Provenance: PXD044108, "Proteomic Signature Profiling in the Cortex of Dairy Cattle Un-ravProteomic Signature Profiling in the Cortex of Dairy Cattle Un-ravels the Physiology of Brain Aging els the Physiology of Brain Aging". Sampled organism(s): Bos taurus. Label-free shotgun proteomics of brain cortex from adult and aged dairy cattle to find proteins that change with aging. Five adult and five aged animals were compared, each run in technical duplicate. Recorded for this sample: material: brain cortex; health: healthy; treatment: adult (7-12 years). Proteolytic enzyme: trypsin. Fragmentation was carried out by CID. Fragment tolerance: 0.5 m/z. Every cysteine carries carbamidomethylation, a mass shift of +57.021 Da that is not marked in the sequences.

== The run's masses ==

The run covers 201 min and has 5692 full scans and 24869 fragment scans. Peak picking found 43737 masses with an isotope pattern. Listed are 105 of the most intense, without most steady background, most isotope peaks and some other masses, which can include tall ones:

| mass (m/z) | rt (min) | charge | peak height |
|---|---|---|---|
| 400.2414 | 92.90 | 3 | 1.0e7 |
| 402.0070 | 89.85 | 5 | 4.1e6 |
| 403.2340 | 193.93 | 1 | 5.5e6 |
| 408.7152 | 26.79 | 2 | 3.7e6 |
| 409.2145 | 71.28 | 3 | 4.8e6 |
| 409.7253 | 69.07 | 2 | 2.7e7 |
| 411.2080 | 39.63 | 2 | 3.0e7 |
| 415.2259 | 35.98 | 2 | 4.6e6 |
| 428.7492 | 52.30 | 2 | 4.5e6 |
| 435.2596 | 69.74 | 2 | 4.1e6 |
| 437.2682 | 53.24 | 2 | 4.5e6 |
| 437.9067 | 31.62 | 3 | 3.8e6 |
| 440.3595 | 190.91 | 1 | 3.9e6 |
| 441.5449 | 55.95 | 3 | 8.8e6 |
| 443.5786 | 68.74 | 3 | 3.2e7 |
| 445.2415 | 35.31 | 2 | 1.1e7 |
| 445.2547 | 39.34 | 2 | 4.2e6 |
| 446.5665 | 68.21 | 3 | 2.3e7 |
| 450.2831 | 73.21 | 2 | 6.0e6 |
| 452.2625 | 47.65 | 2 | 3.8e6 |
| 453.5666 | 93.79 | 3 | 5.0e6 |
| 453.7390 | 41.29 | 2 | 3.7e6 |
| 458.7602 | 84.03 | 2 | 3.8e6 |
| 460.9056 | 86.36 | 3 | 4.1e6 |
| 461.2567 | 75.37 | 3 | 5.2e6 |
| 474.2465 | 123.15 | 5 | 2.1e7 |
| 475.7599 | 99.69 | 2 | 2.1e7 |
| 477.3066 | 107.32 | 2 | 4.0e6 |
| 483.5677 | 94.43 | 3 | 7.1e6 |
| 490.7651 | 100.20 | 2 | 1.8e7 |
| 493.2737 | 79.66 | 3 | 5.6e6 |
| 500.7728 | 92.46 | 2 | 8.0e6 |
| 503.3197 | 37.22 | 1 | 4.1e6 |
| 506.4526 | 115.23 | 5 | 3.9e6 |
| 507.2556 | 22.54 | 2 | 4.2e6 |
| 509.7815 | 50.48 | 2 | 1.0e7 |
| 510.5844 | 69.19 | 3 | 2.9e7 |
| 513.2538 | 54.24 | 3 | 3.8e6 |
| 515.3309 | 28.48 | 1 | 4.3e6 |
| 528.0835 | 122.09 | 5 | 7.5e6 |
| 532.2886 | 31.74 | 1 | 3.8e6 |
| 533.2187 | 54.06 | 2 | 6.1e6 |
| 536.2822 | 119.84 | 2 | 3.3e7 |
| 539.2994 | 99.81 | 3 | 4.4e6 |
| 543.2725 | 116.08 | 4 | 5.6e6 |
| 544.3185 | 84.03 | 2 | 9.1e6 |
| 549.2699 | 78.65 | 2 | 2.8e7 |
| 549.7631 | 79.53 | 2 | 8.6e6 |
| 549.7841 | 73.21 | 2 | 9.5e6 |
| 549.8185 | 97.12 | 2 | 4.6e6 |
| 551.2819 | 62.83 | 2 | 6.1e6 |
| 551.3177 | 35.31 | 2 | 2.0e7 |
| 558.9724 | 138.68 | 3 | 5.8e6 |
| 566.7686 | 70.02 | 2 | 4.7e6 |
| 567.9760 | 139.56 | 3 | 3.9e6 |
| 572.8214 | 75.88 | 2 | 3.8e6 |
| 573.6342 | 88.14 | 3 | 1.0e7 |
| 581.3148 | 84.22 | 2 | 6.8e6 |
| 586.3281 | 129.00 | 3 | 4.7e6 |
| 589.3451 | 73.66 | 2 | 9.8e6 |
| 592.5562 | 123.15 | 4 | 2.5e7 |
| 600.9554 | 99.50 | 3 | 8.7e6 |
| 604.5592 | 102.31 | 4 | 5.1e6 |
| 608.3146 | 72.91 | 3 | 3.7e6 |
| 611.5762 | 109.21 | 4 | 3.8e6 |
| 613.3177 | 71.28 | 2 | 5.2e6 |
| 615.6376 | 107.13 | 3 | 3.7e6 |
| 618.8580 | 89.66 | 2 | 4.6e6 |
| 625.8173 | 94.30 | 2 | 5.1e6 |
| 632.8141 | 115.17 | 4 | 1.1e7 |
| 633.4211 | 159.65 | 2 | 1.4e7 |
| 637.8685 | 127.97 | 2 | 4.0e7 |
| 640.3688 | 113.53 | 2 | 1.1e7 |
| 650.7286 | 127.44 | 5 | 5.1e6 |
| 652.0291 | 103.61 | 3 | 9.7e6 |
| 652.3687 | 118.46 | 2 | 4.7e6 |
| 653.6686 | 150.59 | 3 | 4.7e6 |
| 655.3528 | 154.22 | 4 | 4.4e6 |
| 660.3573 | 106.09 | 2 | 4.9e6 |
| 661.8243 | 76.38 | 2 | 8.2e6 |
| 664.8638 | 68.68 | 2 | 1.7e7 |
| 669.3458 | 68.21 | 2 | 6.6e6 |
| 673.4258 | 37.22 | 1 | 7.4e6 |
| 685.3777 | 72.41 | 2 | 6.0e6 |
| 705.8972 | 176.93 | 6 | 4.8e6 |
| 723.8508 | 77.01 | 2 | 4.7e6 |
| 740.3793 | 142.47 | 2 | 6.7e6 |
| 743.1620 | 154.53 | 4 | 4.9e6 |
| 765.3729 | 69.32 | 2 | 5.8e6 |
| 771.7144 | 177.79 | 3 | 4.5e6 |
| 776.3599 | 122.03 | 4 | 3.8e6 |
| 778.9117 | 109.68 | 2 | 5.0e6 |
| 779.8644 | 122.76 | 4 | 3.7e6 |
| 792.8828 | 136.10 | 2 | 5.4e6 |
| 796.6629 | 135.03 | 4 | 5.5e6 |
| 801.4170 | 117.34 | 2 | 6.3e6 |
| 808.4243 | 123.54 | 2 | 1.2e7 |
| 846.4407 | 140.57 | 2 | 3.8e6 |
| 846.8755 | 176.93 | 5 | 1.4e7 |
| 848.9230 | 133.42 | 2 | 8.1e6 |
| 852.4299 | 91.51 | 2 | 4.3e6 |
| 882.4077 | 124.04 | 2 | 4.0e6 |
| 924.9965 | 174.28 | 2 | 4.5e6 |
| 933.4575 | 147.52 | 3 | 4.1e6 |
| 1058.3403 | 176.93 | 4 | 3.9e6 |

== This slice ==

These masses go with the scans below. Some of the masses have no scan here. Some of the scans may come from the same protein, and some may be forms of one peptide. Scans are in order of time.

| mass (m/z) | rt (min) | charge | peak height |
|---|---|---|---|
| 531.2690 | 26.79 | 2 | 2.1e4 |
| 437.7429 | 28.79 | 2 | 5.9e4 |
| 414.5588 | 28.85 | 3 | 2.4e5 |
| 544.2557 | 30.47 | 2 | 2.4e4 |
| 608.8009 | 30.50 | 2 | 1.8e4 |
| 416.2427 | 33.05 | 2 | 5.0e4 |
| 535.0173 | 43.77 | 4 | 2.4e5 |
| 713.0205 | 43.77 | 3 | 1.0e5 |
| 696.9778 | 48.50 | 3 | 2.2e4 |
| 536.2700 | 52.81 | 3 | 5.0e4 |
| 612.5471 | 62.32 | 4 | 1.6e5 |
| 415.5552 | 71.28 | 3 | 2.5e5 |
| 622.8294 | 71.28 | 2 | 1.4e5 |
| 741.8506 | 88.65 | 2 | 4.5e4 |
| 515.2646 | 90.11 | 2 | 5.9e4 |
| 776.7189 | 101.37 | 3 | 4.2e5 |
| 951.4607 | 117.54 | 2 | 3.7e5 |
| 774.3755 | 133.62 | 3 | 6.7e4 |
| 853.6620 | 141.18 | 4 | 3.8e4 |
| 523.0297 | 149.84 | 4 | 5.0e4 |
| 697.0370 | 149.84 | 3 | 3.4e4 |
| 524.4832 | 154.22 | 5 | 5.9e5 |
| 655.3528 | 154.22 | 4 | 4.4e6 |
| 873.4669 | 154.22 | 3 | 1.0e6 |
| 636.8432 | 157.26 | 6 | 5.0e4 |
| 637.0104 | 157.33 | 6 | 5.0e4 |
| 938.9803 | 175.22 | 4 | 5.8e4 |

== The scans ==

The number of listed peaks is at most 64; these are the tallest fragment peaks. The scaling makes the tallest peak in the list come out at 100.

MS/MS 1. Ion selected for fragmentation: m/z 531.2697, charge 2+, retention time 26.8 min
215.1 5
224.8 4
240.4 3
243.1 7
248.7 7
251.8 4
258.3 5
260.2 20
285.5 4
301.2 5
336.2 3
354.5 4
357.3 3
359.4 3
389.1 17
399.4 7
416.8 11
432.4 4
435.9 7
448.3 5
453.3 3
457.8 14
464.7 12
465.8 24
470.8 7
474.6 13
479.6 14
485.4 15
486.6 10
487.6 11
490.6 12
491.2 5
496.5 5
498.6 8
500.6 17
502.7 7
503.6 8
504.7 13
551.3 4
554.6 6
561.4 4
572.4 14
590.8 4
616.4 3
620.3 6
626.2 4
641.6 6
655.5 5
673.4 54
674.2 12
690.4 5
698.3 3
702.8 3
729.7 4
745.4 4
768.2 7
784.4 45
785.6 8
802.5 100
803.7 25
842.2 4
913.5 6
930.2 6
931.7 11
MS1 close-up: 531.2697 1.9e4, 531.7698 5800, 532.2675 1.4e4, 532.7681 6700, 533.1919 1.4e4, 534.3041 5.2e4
Plausible peptides:
#1 MKETSPSGPK (high)
Fragment annotation:
b2: 260.2
y3: 301.2
b3: 389.1
y9++: 465.8
y5: 485.4
y6: 572.4
y7: 673.4
y8: 802.5
y9-NH3: 913.5

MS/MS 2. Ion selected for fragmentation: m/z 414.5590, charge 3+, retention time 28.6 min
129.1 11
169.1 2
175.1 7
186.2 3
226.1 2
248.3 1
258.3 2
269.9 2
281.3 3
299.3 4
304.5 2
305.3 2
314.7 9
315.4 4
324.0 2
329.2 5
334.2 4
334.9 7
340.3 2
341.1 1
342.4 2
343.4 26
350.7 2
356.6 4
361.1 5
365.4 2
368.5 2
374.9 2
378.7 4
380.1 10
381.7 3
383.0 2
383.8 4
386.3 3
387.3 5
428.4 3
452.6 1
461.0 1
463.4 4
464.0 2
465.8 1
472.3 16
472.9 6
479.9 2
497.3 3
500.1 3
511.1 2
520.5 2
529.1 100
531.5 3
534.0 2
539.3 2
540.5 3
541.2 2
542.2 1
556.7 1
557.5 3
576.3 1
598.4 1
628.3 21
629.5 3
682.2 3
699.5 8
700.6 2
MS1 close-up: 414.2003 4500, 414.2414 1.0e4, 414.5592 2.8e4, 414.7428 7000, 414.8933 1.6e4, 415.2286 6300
Plausible peptides:
#1 LKGSVQVGHCR picked at isotope +1 (high)
Fragment annotation:
y1: 175.1
b3: 299.3
y5++: 314.7
y6++: 378.7
b4: 386.3
y7++: 428.4
y3: 472.3
y4: 529.1
y5: 628.3

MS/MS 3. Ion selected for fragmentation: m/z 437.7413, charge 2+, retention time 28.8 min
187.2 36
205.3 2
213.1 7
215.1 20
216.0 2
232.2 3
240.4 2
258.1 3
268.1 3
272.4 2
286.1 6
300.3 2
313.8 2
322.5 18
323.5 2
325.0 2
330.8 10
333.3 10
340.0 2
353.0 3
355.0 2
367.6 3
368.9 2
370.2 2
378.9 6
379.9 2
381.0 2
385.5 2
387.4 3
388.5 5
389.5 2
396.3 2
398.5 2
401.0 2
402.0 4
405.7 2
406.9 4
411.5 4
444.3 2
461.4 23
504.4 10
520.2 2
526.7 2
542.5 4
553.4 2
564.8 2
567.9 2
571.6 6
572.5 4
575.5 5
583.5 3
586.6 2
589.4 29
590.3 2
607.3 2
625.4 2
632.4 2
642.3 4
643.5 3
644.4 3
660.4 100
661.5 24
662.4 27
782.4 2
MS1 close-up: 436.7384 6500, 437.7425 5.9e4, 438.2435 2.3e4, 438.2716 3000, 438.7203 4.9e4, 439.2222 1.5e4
Plausible peptides:
#1 TLAQQTGR (high)
Fragment annotation:
a2: 187.2
b2 or y2-NH3: 215.1
y2: 232.2
a3: 258.1
b3-H2O: 268.1
y6++: 330.8
y3: 333.3
b4-H2O: 396.3
y4-NH3: 444.3
y4: 461.4
b5: 542.5
y5: 589.4
y5 isotope: 590.3
b6-H2O: 625.4
y6-H2O: 642.3
y6: 660.4
y6 isotope: 661.5

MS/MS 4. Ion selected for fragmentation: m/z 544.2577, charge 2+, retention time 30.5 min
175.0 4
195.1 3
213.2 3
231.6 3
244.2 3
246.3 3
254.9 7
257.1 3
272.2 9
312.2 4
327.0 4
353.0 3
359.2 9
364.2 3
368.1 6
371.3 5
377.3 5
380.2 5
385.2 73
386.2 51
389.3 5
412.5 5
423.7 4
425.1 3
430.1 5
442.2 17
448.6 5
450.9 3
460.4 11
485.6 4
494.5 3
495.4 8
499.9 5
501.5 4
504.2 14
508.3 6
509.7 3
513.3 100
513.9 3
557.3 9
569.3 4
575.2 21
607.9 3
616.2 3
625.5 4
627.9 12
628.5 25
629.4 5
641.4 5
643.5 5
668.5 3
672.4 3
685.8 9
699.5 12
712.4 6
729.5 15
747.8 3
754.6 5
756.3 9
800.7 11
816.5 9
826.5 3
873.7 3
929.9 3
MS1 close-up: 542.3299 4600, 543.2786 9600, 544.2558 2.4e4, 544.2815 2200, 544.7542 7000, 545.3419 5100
Plausible peptides:
#1 GTETADPGSPR (high)
Fragment annotation:
y2: 272.2
y3: 359.2
b4-H2O: 371.3
b4: 389.3
b5-H2O: 442.2
b5: 460.4
y5-H2O: 495.4
y5: 513.3
b6-H2O: 557.3
b6: 575.2
y6: 628.5
y6 isotope: 629.4
b7: 672.4
y7: 699.5
b8: 729.5
y8: 800.7
b9: 816.5

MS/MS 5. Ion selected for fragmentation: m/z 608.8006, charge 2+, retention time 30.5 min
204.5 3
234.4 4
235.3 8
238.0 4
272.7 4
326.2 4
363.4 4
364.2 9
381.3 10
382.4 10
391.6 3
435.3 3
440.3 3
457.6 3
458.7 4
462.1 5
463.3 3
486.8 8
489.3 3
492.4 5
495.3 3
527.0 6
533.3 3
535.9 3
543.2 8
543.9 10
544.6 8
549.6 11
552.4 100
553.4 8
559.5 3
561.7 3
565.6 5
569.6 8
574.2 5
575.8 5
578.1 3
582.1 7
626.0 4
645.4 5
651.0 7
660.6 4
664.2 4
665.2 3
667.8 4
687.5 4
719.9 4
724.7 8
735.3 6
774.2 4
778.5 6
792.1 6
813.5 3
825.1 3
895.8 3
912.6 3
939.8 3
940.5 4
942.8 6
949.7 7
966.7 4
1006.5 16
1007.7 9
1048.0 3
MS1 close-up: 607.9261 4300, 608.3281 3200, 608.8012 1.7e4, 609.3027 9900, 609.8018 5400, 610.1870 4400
Plausible peptides:
#1 LPGGNNSNSAASK (high)
Fragment annotation:
y2: 234.4
y5: 463.3
y12++: 552.4
y6-H2O: 559.5
y8: 778.5
b10: 912.6
y10: 949.7
y11: 1006.5
y11 isotope: 1007.7

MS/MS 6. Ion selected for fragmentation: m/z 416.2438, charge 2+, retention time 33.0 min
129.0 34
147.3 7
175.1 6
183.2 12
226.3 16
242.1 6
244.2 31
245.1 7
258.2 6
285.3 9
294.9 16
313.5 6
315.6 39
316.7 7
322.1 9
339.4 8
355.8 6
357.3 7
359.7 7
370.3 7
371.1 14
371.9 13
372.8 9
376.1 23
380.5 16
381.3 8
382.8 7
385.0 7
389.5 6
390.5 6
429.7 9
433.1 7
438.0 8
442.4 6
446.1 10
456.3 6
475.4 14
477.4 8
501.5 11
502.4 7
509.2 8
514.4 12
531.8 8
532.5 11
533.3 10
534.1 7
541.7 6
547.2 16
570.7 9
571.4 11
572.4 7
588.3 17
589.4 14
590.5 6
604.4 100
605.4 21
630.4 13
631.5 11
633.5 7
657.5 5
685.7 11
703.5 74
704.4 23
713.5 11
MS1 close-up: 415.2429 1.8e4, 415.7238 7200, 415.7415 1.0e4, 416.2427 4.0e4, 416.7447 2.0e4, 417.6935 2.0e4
Plausible peptides:
#1 KVSCIPK (high)
Fragment annotation:
y1: 147.3
y2-H2O: 226.3
y2: 244.2
y3-H2O: 339.4
y3: 357.3
b4: 475.4
b5-NH3: 571.4
b5: 588.3
y5: 604.4
y5 isotope: 605.4
y6: 703.5
y6 isotope: 704.4

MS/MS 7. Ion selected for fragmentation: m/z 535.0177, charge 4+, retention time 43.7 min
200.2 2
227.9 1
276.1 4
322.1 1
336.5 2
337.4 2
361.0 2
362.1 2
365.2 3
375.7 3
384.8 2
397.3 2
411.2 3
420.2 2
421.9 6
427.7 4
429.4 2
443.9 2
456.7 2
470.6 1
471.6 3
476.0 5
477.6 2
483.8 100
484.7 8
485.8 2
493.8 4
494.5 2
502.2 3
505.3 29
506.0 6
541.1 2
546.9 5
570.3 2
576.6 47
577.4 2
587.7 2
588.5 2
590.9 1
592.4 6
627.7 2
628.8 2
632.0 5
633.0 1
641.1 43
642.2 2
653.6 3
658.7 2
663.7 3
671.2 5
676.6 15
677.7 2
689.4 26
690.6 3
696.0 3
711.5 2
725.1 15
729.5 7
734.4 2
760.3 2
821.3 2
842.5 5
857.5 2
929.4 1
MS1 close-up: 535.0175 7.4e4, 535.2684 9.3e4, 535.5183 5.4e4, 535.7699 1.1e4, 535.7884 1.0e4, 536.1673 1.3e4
Plausible peptides:
#1 KEGEGSTPAEAAPGAGPKPEEK (high)
Fragment annotation:
y2: 276.1
y15+++: 483.8
y4: 502.2
y10++: 505.3
y12++: 576.6
y13++: 641.1
y14++: 676.6
b7: 689.4
b7 isotope: 690.6
y15++: 725.1
b9: 857.5

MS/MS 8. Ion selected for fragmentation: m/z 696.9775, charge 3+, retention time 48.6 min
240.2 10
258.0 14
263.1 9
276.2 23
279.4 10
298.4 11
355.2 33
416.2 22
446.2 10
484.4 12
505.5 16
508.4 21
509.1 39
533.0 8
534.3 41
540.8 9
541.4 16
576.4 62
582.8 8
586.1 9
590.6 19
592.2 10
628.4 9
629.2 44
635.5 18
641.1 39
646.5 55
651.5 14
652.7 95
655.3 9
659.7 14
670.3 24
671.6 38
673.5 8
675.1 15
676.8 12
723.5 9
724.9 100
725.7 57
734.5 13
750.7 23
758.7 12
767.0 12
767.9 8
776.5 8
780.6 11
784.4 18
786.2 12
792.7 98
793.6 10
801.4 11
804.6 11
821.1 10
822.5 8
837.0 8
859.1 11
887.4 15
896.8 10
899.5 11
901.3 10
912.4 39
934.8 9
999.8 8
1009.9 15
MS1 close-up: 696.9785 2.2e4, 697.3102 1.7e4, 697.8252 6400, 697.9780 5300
Plausible peptides:
#1 EGEGST[Phospho]PAEAAPGAGPKPEEK (low)
#2 EGEGS[Phospho]TPAEAAPGAGPKPEEK (low)
Localization is not certain.
Fragment annotation for the leading candidate:
y2: 276.2
y10++ or b10++: 505.5
y11++ or b11++: 540.8
y12++: 576.4
b6 or y13++: 641.1
y15++: 724.9
y7: 784.4
y17++: 859.1
y18++: 887.4
y9: 912.4

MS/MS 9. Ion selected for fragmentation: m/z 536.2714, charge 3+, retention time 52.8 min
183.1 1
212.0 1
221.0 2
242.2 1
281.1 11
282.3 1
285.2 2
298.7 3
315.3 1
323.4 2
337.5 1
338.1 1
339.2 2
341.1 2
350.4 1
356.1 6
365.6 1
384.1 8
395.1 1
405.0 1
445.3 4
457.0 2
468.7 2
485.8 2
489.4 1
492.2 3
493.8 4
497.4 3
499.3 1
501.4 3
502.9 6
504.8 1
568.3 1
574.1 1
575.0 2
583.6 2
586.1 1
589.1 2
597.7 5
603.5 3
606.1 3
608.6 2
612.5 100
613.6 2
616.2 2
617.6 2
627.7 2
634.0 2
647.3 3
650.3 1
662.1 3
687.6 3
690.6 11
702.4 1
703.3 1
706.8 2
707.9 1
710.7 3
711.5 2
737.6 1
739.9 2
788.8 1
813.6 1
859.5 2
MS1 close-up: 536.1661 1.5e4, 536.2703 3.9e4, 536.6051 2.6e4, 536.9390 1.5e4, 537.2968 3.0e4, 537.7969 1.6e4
Plausible peptides:
#1 AGVGVPGSSSPHPGTGSR (fairly high)
Fragment annotation:
b4: 285.2
b5: 384.1
y16+++: 493.8
y13++: 612.5
y14++: 662.1
y15++: 690.6

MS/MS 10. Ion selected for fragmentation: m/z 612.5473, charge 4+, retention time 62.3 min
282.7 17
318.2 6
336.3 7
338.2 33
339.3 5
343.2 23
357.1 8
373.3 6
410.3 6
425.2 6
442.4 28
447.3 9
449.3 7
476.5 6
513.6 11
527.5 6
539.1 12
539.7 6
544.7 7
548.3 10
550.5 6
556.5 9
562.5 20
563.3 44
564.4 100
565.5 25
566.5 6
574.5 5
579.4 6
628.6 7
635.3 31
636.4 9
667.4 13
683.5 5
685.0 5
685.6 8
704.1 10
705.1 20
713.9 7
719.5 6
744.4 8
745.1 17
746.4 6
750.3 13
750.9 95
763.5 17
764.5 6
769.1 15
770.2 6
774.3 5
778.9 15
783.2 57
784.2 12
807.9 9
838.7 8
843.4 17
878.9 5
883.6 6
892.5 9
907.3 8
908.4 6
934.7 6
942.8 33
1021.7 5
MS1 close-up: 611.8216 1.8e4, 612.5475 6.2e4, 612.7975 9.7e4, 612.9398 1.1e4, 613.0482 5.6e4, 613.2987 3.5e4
Plausible peptides:
#1 VVHLYRN[Deamidated]GKDQDEEQAPEYR (low)
#2 VVHLYR[Deamidated]NGKDQDEEQAPEYR (very low)
Localization is not certain.
Fragment annotation for the leading candidate:
y4++: 282.7
b3: 336.3
y2: 338.2
b7++: 442.4
b14+++: 562.5
y4: 564.4
y4 isotope: 565.5
y5: 635.3
y5 isotope: 636.4
b12-H2O++ or y17+++: 705.1
b12++: 713.9
y6: 763.5
y6 isotope: 764.5
b13++: 778.9
y13++: 783.2
b7: 883.6
y7: 892.5
b15++: 907.3
b16++: 942.8
y8: 1021.7

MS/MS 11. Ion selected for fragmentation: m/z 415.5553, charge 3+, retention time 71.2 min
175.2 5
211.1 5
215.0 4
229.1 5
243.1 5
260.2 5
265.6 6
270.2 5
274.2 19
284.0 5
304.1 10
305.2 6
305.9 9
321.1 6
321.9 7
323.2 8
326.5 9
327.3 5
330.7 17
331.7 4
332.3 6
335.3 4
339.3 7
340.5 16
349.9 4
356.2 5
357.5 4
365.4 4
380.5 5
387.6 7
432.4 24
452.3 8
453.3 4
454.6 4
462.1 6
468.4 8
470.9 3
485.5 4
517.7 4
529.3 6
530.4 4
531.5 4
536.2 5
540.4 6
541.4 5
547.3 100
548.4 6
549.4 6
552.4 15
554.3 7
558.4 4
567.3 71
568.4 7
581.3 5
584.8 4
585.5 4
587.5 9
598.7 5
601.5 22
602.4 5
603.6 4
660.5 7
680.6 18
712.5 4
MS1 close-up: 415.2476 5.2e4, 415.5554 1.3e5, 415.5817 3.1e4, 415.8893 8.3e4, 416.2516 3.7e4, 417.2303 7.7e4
Plausible peptides:
#1 EKLDVLDQER (high)
Fragment annotation:
y1: 175.2
y4++: 274.2
y2: 304.1
y5++: 330.7
y3: 432.4
y4: 547.3
y4 isotope: 548.4
b5-H2O: 567.3
b5-H2O isotope: 568.4
b5: 585.5
y5: 660.5

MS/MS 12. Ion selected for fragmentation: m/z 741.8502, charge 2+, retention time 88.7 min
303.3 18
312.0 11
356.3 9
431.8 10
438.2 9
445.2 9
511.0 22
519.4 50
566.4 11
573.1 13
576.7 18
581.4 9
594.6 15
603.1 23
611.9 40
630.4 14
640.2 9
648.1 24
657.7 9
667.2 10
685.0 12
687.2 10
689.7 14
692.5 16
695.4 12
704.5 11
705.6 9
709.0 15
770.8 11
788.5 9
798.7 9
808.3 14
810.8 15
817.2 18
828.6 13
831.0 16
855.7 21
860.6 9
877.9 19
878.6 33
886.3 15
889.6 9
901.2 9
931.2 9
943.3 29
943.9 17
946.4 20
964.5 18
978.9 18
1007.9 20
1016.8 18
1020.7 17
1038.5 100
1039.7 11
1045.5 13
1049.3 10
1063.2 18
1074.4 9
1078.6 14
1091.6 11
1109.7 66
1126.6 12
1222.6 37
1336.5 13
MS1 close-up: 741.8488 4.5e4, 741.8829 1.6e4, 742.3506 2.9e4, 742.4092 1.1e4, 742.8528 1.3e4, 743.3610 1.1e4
Plausible peptides:
#1 FLLACETESEQR (high)
Fragment annotation:
y2: 303.3
b3-H2O: 356.3
b4: 445.2
y4: 519.4
y10++: 611.9
y5-H2O: 630.4
y7: 878.6
b8: 964.5
y8: 1038.5
y8 isotope: 1039.7
y9: 1109.7
y10: 1222.6

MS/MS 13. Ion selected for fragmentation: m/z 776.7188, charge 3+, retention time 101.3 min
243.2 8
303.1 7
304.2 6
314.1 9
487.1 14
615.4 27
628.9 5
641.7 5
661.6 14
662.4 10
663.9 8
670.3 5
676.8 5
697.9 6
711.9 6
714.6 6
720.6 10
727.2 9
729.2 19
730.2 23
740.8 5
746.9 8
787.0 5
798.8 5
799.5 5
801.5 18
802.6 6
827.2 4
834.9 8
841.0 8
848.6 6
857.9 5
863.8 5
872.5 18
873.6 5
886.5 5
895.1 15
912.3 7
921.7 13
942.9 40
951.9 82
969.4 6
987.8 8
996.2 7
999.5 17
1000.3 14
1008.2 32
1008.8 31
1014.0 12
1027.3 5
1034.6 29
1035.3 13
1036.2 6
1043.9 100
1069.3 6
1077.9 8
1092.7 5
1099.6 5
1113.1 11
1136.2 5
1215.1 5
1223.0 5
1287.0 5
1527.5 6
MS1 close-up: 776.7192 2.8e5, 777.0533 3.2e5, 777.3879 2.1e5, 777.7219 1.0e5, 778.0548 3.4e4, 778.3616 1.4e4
Plausible peptides:
#1 NQALNTDNYGHDLASVQALQR (high)
Fragment annotation:
b2: 243.2
y2: 303.1
b3: 314.1
y5: 615.4
y6: 714.6
y13-H2O++ or b13-NH3++: 720.6
y7: 801.5
y7 isotope: 802.6
y15-H2O++: 834.9
b16-H2O++: 848.6
y8: 872.5
y8 isotope: 873.6
b17++: 921.7
y17-H2O++ or y17-NH3++: 942.9
y17++: 951.9
y18-H2O++ or y18-NH3++: 999.5
y18++: 1008.2
b9 or y19-H2O++: 1034.6
y19++: 1043.9
b20++: 1077.9

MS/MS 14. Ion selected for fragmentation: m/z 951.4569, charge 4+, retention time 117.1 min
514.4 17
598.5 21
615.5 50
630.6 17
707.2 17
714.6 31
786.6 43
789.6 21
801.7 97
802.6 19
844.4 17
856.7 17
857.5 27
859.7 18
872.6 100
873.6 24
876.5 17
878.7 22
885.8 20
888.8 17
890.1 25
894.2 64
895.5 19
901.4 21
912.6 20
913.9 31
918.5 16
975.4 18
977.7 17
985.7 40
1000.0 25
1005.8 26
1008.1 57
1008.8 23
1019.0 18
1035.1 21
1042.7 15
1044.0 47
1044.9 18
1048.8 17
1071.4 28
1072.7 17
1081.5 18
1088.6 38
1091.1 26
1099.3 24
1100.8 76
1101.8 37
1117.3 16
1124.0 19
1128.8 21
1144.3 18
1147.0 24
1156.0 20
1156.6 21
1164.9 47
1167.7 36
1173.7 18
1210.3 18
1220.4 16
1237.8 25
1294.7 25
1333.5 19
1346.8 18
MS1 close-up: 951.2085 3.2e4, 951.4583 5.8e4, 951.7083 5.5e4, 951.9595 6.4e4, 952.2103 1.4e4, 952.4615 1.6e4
Plausible peptides:
#1 DADETKEWIEEKNQALNTDN[Deamidated]YGHDLASVQALQR (low)
#2 DADETKEWIEEKNQALN[Deamidated]TDNYGHDLASVQALQR (very low)
#3 DADETKEWIEEKN[Deamidated]QALNTDNYGHDLASVQALQR (very low)
#4 DADETKEWIEEKNQALNTDNYGHDLASVQALQR picked at isotope +1 (very low)
Fragment annotation for the leading candidate:
b5-H2O: 514.4
y5-NH3: 598.5
y5: 615.5
y6: 714.6
b7: 789.6
y7: 801.7
y7 isotope: 802.6
y8: 872.6
y8 isotope: 873.6
b8: 975.4
y9: 985.7
y26+++: 1005.8
b17++: 1008.1
y18++: 1008.8
y19++: 1044.0
b9: 1088.6
y10: 1100.8
y10 isotope: 1101.8
b20-H2O++ or y21++: 1164.9
b31+++: 1167.7
b20++: 1173.7
y11: 1237.8
y12: 1294.7
b11: 1346.8

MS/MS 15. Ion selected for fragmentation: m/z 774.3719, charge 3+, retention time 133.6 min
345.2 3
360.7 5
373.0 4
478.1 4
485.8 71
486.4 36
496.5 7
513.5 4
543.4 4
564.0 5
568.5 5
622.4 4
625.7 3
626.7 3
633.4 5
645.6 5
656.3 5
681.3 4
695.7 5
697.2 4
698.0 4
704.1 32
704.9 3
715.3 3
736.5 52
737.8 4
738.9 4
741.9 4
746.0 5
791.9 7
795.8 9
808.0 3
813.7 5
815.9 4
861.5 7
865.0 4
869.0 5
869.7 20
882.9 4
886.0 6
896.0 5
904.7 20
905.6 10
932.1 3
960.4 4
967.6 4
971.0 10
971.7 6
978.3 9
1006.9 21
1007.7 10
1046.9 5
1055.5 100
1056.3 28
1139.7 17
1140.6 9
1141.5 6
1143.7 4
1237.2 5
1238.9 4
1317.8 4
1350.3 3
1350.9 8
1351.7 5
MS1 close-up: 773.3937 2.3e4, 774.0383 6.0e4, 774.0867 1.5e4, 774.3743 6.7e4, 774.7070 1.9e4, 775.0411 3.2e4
Plausible peptides: unknown

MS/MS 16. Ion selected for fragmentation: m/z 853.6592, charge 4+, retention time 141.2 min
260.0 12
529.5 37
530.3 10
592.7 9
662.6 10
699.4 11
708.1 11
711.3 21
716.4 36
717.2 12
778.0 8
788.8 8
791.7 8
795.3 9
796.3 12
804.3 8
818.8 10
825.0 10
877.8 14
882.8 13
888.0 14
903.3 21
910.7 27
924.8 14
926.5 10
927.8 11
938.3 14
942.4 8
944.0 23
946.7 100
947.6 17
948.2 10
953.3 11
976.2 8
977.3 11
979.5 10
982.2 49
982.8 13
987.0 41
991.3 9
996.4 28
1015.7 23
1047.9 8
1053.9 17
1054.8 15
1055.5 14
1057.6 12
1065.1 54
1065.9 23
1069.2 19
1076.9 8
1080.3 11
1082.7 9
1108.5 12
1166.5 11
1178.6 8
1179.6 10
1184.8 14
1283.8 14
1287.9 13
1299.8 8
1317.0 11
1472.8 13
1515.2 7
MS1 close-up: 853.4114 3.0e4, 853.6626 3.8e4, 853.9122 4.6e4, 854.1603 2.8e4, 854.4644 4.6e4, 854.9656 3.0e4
Plausible peptides:
#1 HACVPVDFEEVHVSSTADEEDIRN[Deamidated]AIMAIR (very low)
Fragment annotation:
b12++: 711.3
y12++: 716.4
b14++: 804.3
b17-H2O++: 924.8
b8: 926.5
y17-H2O++: 938.3
y17++: 946.7
b18-H2O++ or y26+++: 982.2
b18++: 991.3
b9 or b19++: 1055.5
y19++: 1065.1
b29+++: 1080.3
y21++: 1179.6
b10: 1184.8
b11: 1283.8
y26++: 1472.8

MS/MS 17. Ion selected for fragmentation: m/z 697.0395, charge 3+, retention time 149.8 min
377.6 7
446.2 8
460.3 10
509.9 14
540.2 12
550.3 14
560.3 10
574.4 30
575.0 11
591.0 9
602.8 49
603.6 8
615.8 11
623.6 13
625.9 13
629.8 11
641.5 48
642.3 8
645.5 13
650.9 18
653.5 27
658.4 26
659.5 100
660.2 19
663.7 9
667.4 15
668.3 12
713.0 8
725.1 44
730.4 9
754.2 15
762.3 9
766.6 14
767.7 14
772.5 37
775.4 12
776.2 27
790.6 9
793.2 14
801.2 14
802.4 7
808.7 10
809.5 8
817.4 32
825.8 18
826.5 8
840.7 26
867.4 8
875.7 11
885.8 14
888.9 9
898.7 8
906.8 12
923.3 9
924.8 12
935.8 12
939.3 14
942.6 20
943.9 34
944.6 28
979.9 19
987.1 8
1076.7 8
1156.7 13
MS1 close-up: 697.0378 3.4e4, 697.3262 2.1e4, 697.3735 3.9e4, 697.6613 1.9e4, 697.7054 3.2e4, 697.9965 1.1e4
Plausible peptides:
#1 VIHDHFGIVEGLMTTVHAI (high)
Fragment annotation:
b8++: 460.3
b9++: 509.9
y5: 540.2
b10++ or a5: 574.4
b11++: 602.8
y6: 641.5
y6 isotope: 642.3
b12++: 659.5
b13++: 725.1
b14-H2O++: 766.6
y7: 772.5
b14++: 775.4
b16++: 875.7
y8: 885.8
y17++: 939.3
y9: 942.6
b17++: 943.9
b18++: 979.9

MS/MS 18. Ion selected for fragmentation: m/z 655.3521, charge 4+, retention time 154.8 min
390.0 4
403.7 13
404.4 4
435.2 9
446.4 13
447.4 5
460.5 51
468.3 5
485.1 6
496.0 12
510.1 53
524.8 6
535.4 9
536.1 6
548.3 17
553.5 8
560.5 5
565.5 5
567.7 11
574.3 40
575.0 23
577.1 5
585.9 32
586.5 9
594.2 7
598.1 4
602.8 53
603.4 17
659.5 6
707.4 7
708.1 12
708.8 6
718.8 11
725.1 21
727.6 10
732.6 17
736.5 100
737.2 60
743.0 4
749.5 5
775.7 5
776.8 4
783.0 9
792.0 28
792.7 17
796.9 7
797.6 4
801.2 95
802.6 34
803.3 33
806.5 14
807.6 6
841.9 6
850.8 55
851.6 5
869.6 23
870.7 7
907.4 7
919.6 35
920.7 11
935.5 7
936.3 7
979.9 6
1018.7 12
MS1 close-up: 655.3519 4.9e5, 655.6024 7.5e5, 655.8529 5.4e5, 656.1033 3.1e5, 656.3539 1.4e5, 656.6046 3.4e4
Compared with scan 17, this peptide measures about 529.28 Da heavier. Recurring here: scan 17's b8++, b9++, b11++, b12++ and b14++.
Plausible peptides:
#1 VIHDHFGIVEGLMTTVHAITATQK (high)
Fragment annotation:
b7++: 403.7
b8++: 460.5
b9++: 510.1
y10++: 535.4
y5: 548.3
y16+++: 567.7
y11++: 585.9
b11++: 602.8
b12++: 659.5
y13++: 708.1
b13++ or b20+++: 725.1
y14-H2O++: 727.6
y7: 732.6
y14++: 736.5
b6: 749.5
b14++: 775.7
y15-H2O++: 792.0
y15++: 801.2
b7: 806.5
b7 isotope: 807.6
y16++: 850.8
y8: 869.6
y8 isotope: 870.7
b8: 919.6
b8 isotope: 920.7
b9: 1018.7

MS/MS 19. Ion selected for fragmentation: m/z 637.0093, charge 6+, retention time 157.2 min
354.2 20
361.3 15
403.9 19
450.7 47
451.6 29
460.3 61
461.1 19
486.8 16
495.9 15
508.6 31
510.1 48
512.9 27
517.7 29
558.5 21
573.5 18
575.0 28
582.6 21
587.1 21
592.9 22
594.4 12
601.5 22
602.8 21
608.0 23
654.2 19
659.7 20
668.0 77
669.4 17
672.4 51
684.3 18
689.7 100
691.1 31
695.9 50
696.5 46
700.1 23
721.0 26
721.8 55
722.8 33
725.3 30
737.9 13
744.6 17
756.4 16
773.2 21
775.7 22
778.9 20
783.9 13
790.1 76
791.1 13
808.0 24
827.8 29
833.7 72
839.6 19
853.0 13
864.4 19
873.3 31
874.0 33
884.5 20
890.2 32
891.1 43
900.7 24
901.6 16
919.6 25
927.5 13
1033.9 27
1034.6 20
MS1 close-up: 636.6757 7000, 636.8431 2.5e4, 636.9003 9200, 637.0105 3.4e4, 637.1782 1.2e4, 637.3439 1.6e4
Plausible peptides:
#1 VIHDHFGIVEGLMTTVHAITATQKTVDGPSGKLWR picked at isotope +2 (fairly high)
#2 VIHDHFGIVEGLMTTVHAITATQ[Deamidated]KTVDGPSGKLWR picked at isotope +1 (very low)
The 1 Da shift has two readings: isotope or deamidation.
Fragment annotation for the leading candidate:
y2: 361.3
b7++: 403.9
y8++: 450.7
b8++: 460.3
b9++: 510.1
b11++: 602.8
y12++: 672.4
y19+++: 689.7
b19+++: 691.1
y22+++: 790.1
y23+++: 833.7
y16++: 873.3
y25+++: 890.2
y8: 900.7
y8 isotope: 901.6
b8: 919.6
y19++: 1033.9

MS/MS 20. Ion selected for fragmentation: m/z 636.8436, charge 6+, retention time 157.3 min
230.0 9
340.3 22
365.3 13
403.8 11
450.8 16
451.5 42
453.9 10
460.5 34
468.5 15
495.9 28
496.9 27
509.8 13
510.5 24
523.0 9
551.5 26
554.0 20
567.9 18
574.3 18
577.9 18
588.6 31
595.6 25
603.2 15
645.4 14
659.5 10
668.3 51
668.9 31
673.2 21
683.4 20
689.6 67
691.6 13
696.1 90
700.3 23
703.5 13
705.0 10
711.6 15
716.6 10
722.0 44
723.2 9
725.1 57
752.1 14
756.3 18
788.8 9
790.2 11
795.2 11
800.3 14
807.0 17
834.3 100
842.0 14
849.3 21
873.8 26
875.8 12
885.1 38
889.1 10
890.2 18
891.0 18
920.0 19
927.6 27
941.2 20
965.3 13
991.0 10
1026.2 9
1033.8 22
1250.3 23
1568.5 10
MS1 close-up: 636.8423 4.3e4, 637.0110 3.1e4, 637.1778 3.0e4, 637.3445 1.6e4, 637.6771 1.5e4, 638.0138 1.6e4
Plausible peptides:
#1 VIHDHFGIVEGLMTTVHAITATQKTVDGPSGKLWR picked at isotope +1 (medium)
#2 VIHDHFGIVEGLMTTVHAITATQ[Deamidated]KTVDGPSGKLWR (very low)
The 1 Da shift has two readings: isotope or deamidation.
Fragment annotation for the leading candidate:
b7++: 403.8
y8++: 450.8
b8++: 460.5
b9++: 509.8
b10++ or a5: 574.3
y5: 659.5
y19+++: 689.6
b13++ or b20+++: 725.1
y21+++: 756.3
y25+++: 890.2
y18++: 965.3
y19++: 1033.8

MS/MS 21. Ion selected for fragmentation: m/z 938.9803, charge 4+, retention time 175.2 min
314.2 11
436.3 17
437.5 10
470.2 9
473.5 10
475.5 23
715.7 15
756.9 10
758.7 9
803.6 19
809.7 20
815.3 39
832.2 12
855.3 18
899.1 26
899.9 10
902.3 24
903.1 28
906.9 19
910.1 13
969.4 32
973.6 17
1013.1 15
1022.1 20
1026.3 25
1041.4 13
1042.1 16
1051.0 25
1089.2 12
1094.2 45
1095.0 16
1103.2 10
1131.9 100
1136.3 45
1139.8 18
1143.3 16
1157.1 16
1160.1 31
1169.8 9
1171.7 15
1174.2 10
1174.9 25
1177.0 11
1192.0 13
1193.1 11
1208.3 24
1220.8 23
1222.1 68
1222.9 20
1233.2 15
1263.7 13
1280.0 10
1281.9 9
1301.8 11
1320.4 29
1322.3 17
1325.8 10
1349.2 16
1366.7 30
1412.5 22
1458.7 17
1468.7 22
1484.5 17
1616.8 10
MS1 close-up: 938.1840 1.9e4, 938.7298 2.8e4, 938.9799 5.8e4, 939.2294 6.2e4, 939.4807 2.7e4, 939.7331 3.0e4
Plausible peptides: no peptide assigned

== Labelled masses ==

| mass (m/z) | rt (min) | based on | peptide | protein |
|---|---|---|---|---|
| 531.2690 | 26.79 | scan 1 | MKETSPSGPK | CHCHD3 |
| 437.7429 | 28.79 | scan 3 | TLAQQTGR | ABHD11 |
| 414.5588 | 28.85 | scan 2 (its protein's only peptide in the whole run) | LKGSVQVGHCR picked at isotope +1 | RBKS (rests on one peptide) |
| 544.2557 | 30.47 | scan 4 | GTETADPGSPR | AGAP2 |
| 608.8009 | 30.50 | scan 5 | LPGGNNSNSAASK | CTNND2 |
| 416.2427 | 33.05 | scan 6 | KVSCIPK | AKR1A1 |
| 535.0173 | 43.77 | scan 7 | KEGEGSTPAEAAPGAGPKPEEK | GAP43 |
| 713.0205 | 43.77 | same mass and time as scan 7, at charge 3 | KEGEGSTPAEAAPGAGPKPEEK | GAP43 |
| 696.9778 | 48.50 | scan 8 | EGEGST[Phospho]PAEAAPGAGPKPEEK (site uncertain) | GAP43 |
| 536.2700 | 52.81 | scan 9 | AGVGVPGSSSPHPGTGSR | AGAP2 |
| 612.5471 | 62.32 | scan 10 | VVHLYRN[Deamidated]GKDQDEEQAPEYR (site uncertain) | MOG |
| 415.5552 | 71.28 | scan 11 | EKLDVLDQER | SPTAN1 |
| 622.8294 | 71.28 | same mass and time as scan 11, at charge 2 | EKLDVLDQER | SPTAN1 |
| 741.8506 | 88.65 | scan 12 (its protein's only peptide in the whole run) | FLLACETESEQR | ADAP1 (rests on one peptide) |
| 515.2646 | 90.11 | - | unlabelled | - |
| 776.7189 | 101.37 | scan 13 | NQALNTDNYGHDLASVQALQR | SPTAN1 |
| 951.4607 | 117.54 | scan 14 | DADETKEWIEEKNQALNTDN[Deamidated]YGHDLASVQALQR (modification uncertain) | SPTAN1 |
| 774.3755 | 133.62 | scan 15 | unlabelled | - |
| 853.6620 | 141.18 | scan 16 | HACVPVDFEEVHVSSTADEEDIRN[Deamidated]AIMAIR (only a guess) | IDH3G, if the peptide is right |
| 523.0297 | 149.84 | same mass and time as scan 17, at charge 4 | VIHDHFGIVEGLMTTVHAI | GAPDH |
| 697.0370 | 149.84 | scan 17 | VIHDHFGIVEGLMTTVHAI | GAPDH |
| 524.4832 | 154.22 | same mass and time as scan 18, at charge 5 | VIHDHFGIVEGLMTTVHAITATQK | GAPDH |
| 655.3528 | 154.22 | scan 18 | VIHDHFGIVEGLMTTVHAITATQK | GAPDH |
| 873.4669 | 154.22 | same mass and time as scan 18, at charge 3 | VIHDHFGIVEGLMTTVHAITATQK | GAPDH |
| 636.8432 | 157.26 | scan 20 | VIHDHFGIVEGLMTTVHAITATQKTVDGPSGKLWR picked at isotope +1 (uncertain) | GAPDH |
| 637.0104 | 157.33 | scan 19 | VIHDHFGIVEGLMTTVHAITATQKTVDGPSGKLWR picked at isotope +2 | GAPDH |
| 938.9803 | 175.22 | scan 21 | unlabelled | - |

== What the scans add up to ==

- Scans 4 and 9: 2 peptides of Arf-GAP with GTPase, ANK repeat and PH domain-containing protein 2 (AGAP2, E1BIQ2). These scans cover residues 46-56 and 159-176 of its 1188 residues.
- Scans 7 and 8: 2 peptides of Neuromodulin (GAP43, P06836). These scans cover residues 81-102 of its 242 residues.
- Scans 11, 13 and 14: 3 peptides of Spectrin alpha chain, non-erythrocytic 1 (SPTAN1, E1BFB0). These scans cover residues 1253-1285 and 1430-1439 of its 2489 residues.
- Scans 17, 18, 19 and 20: 3 peptides of Glyceraldehyde-3-phosphate dehydrogenase (GAPDH, P10096). These scans cover residues 161-195 of its 333 residues.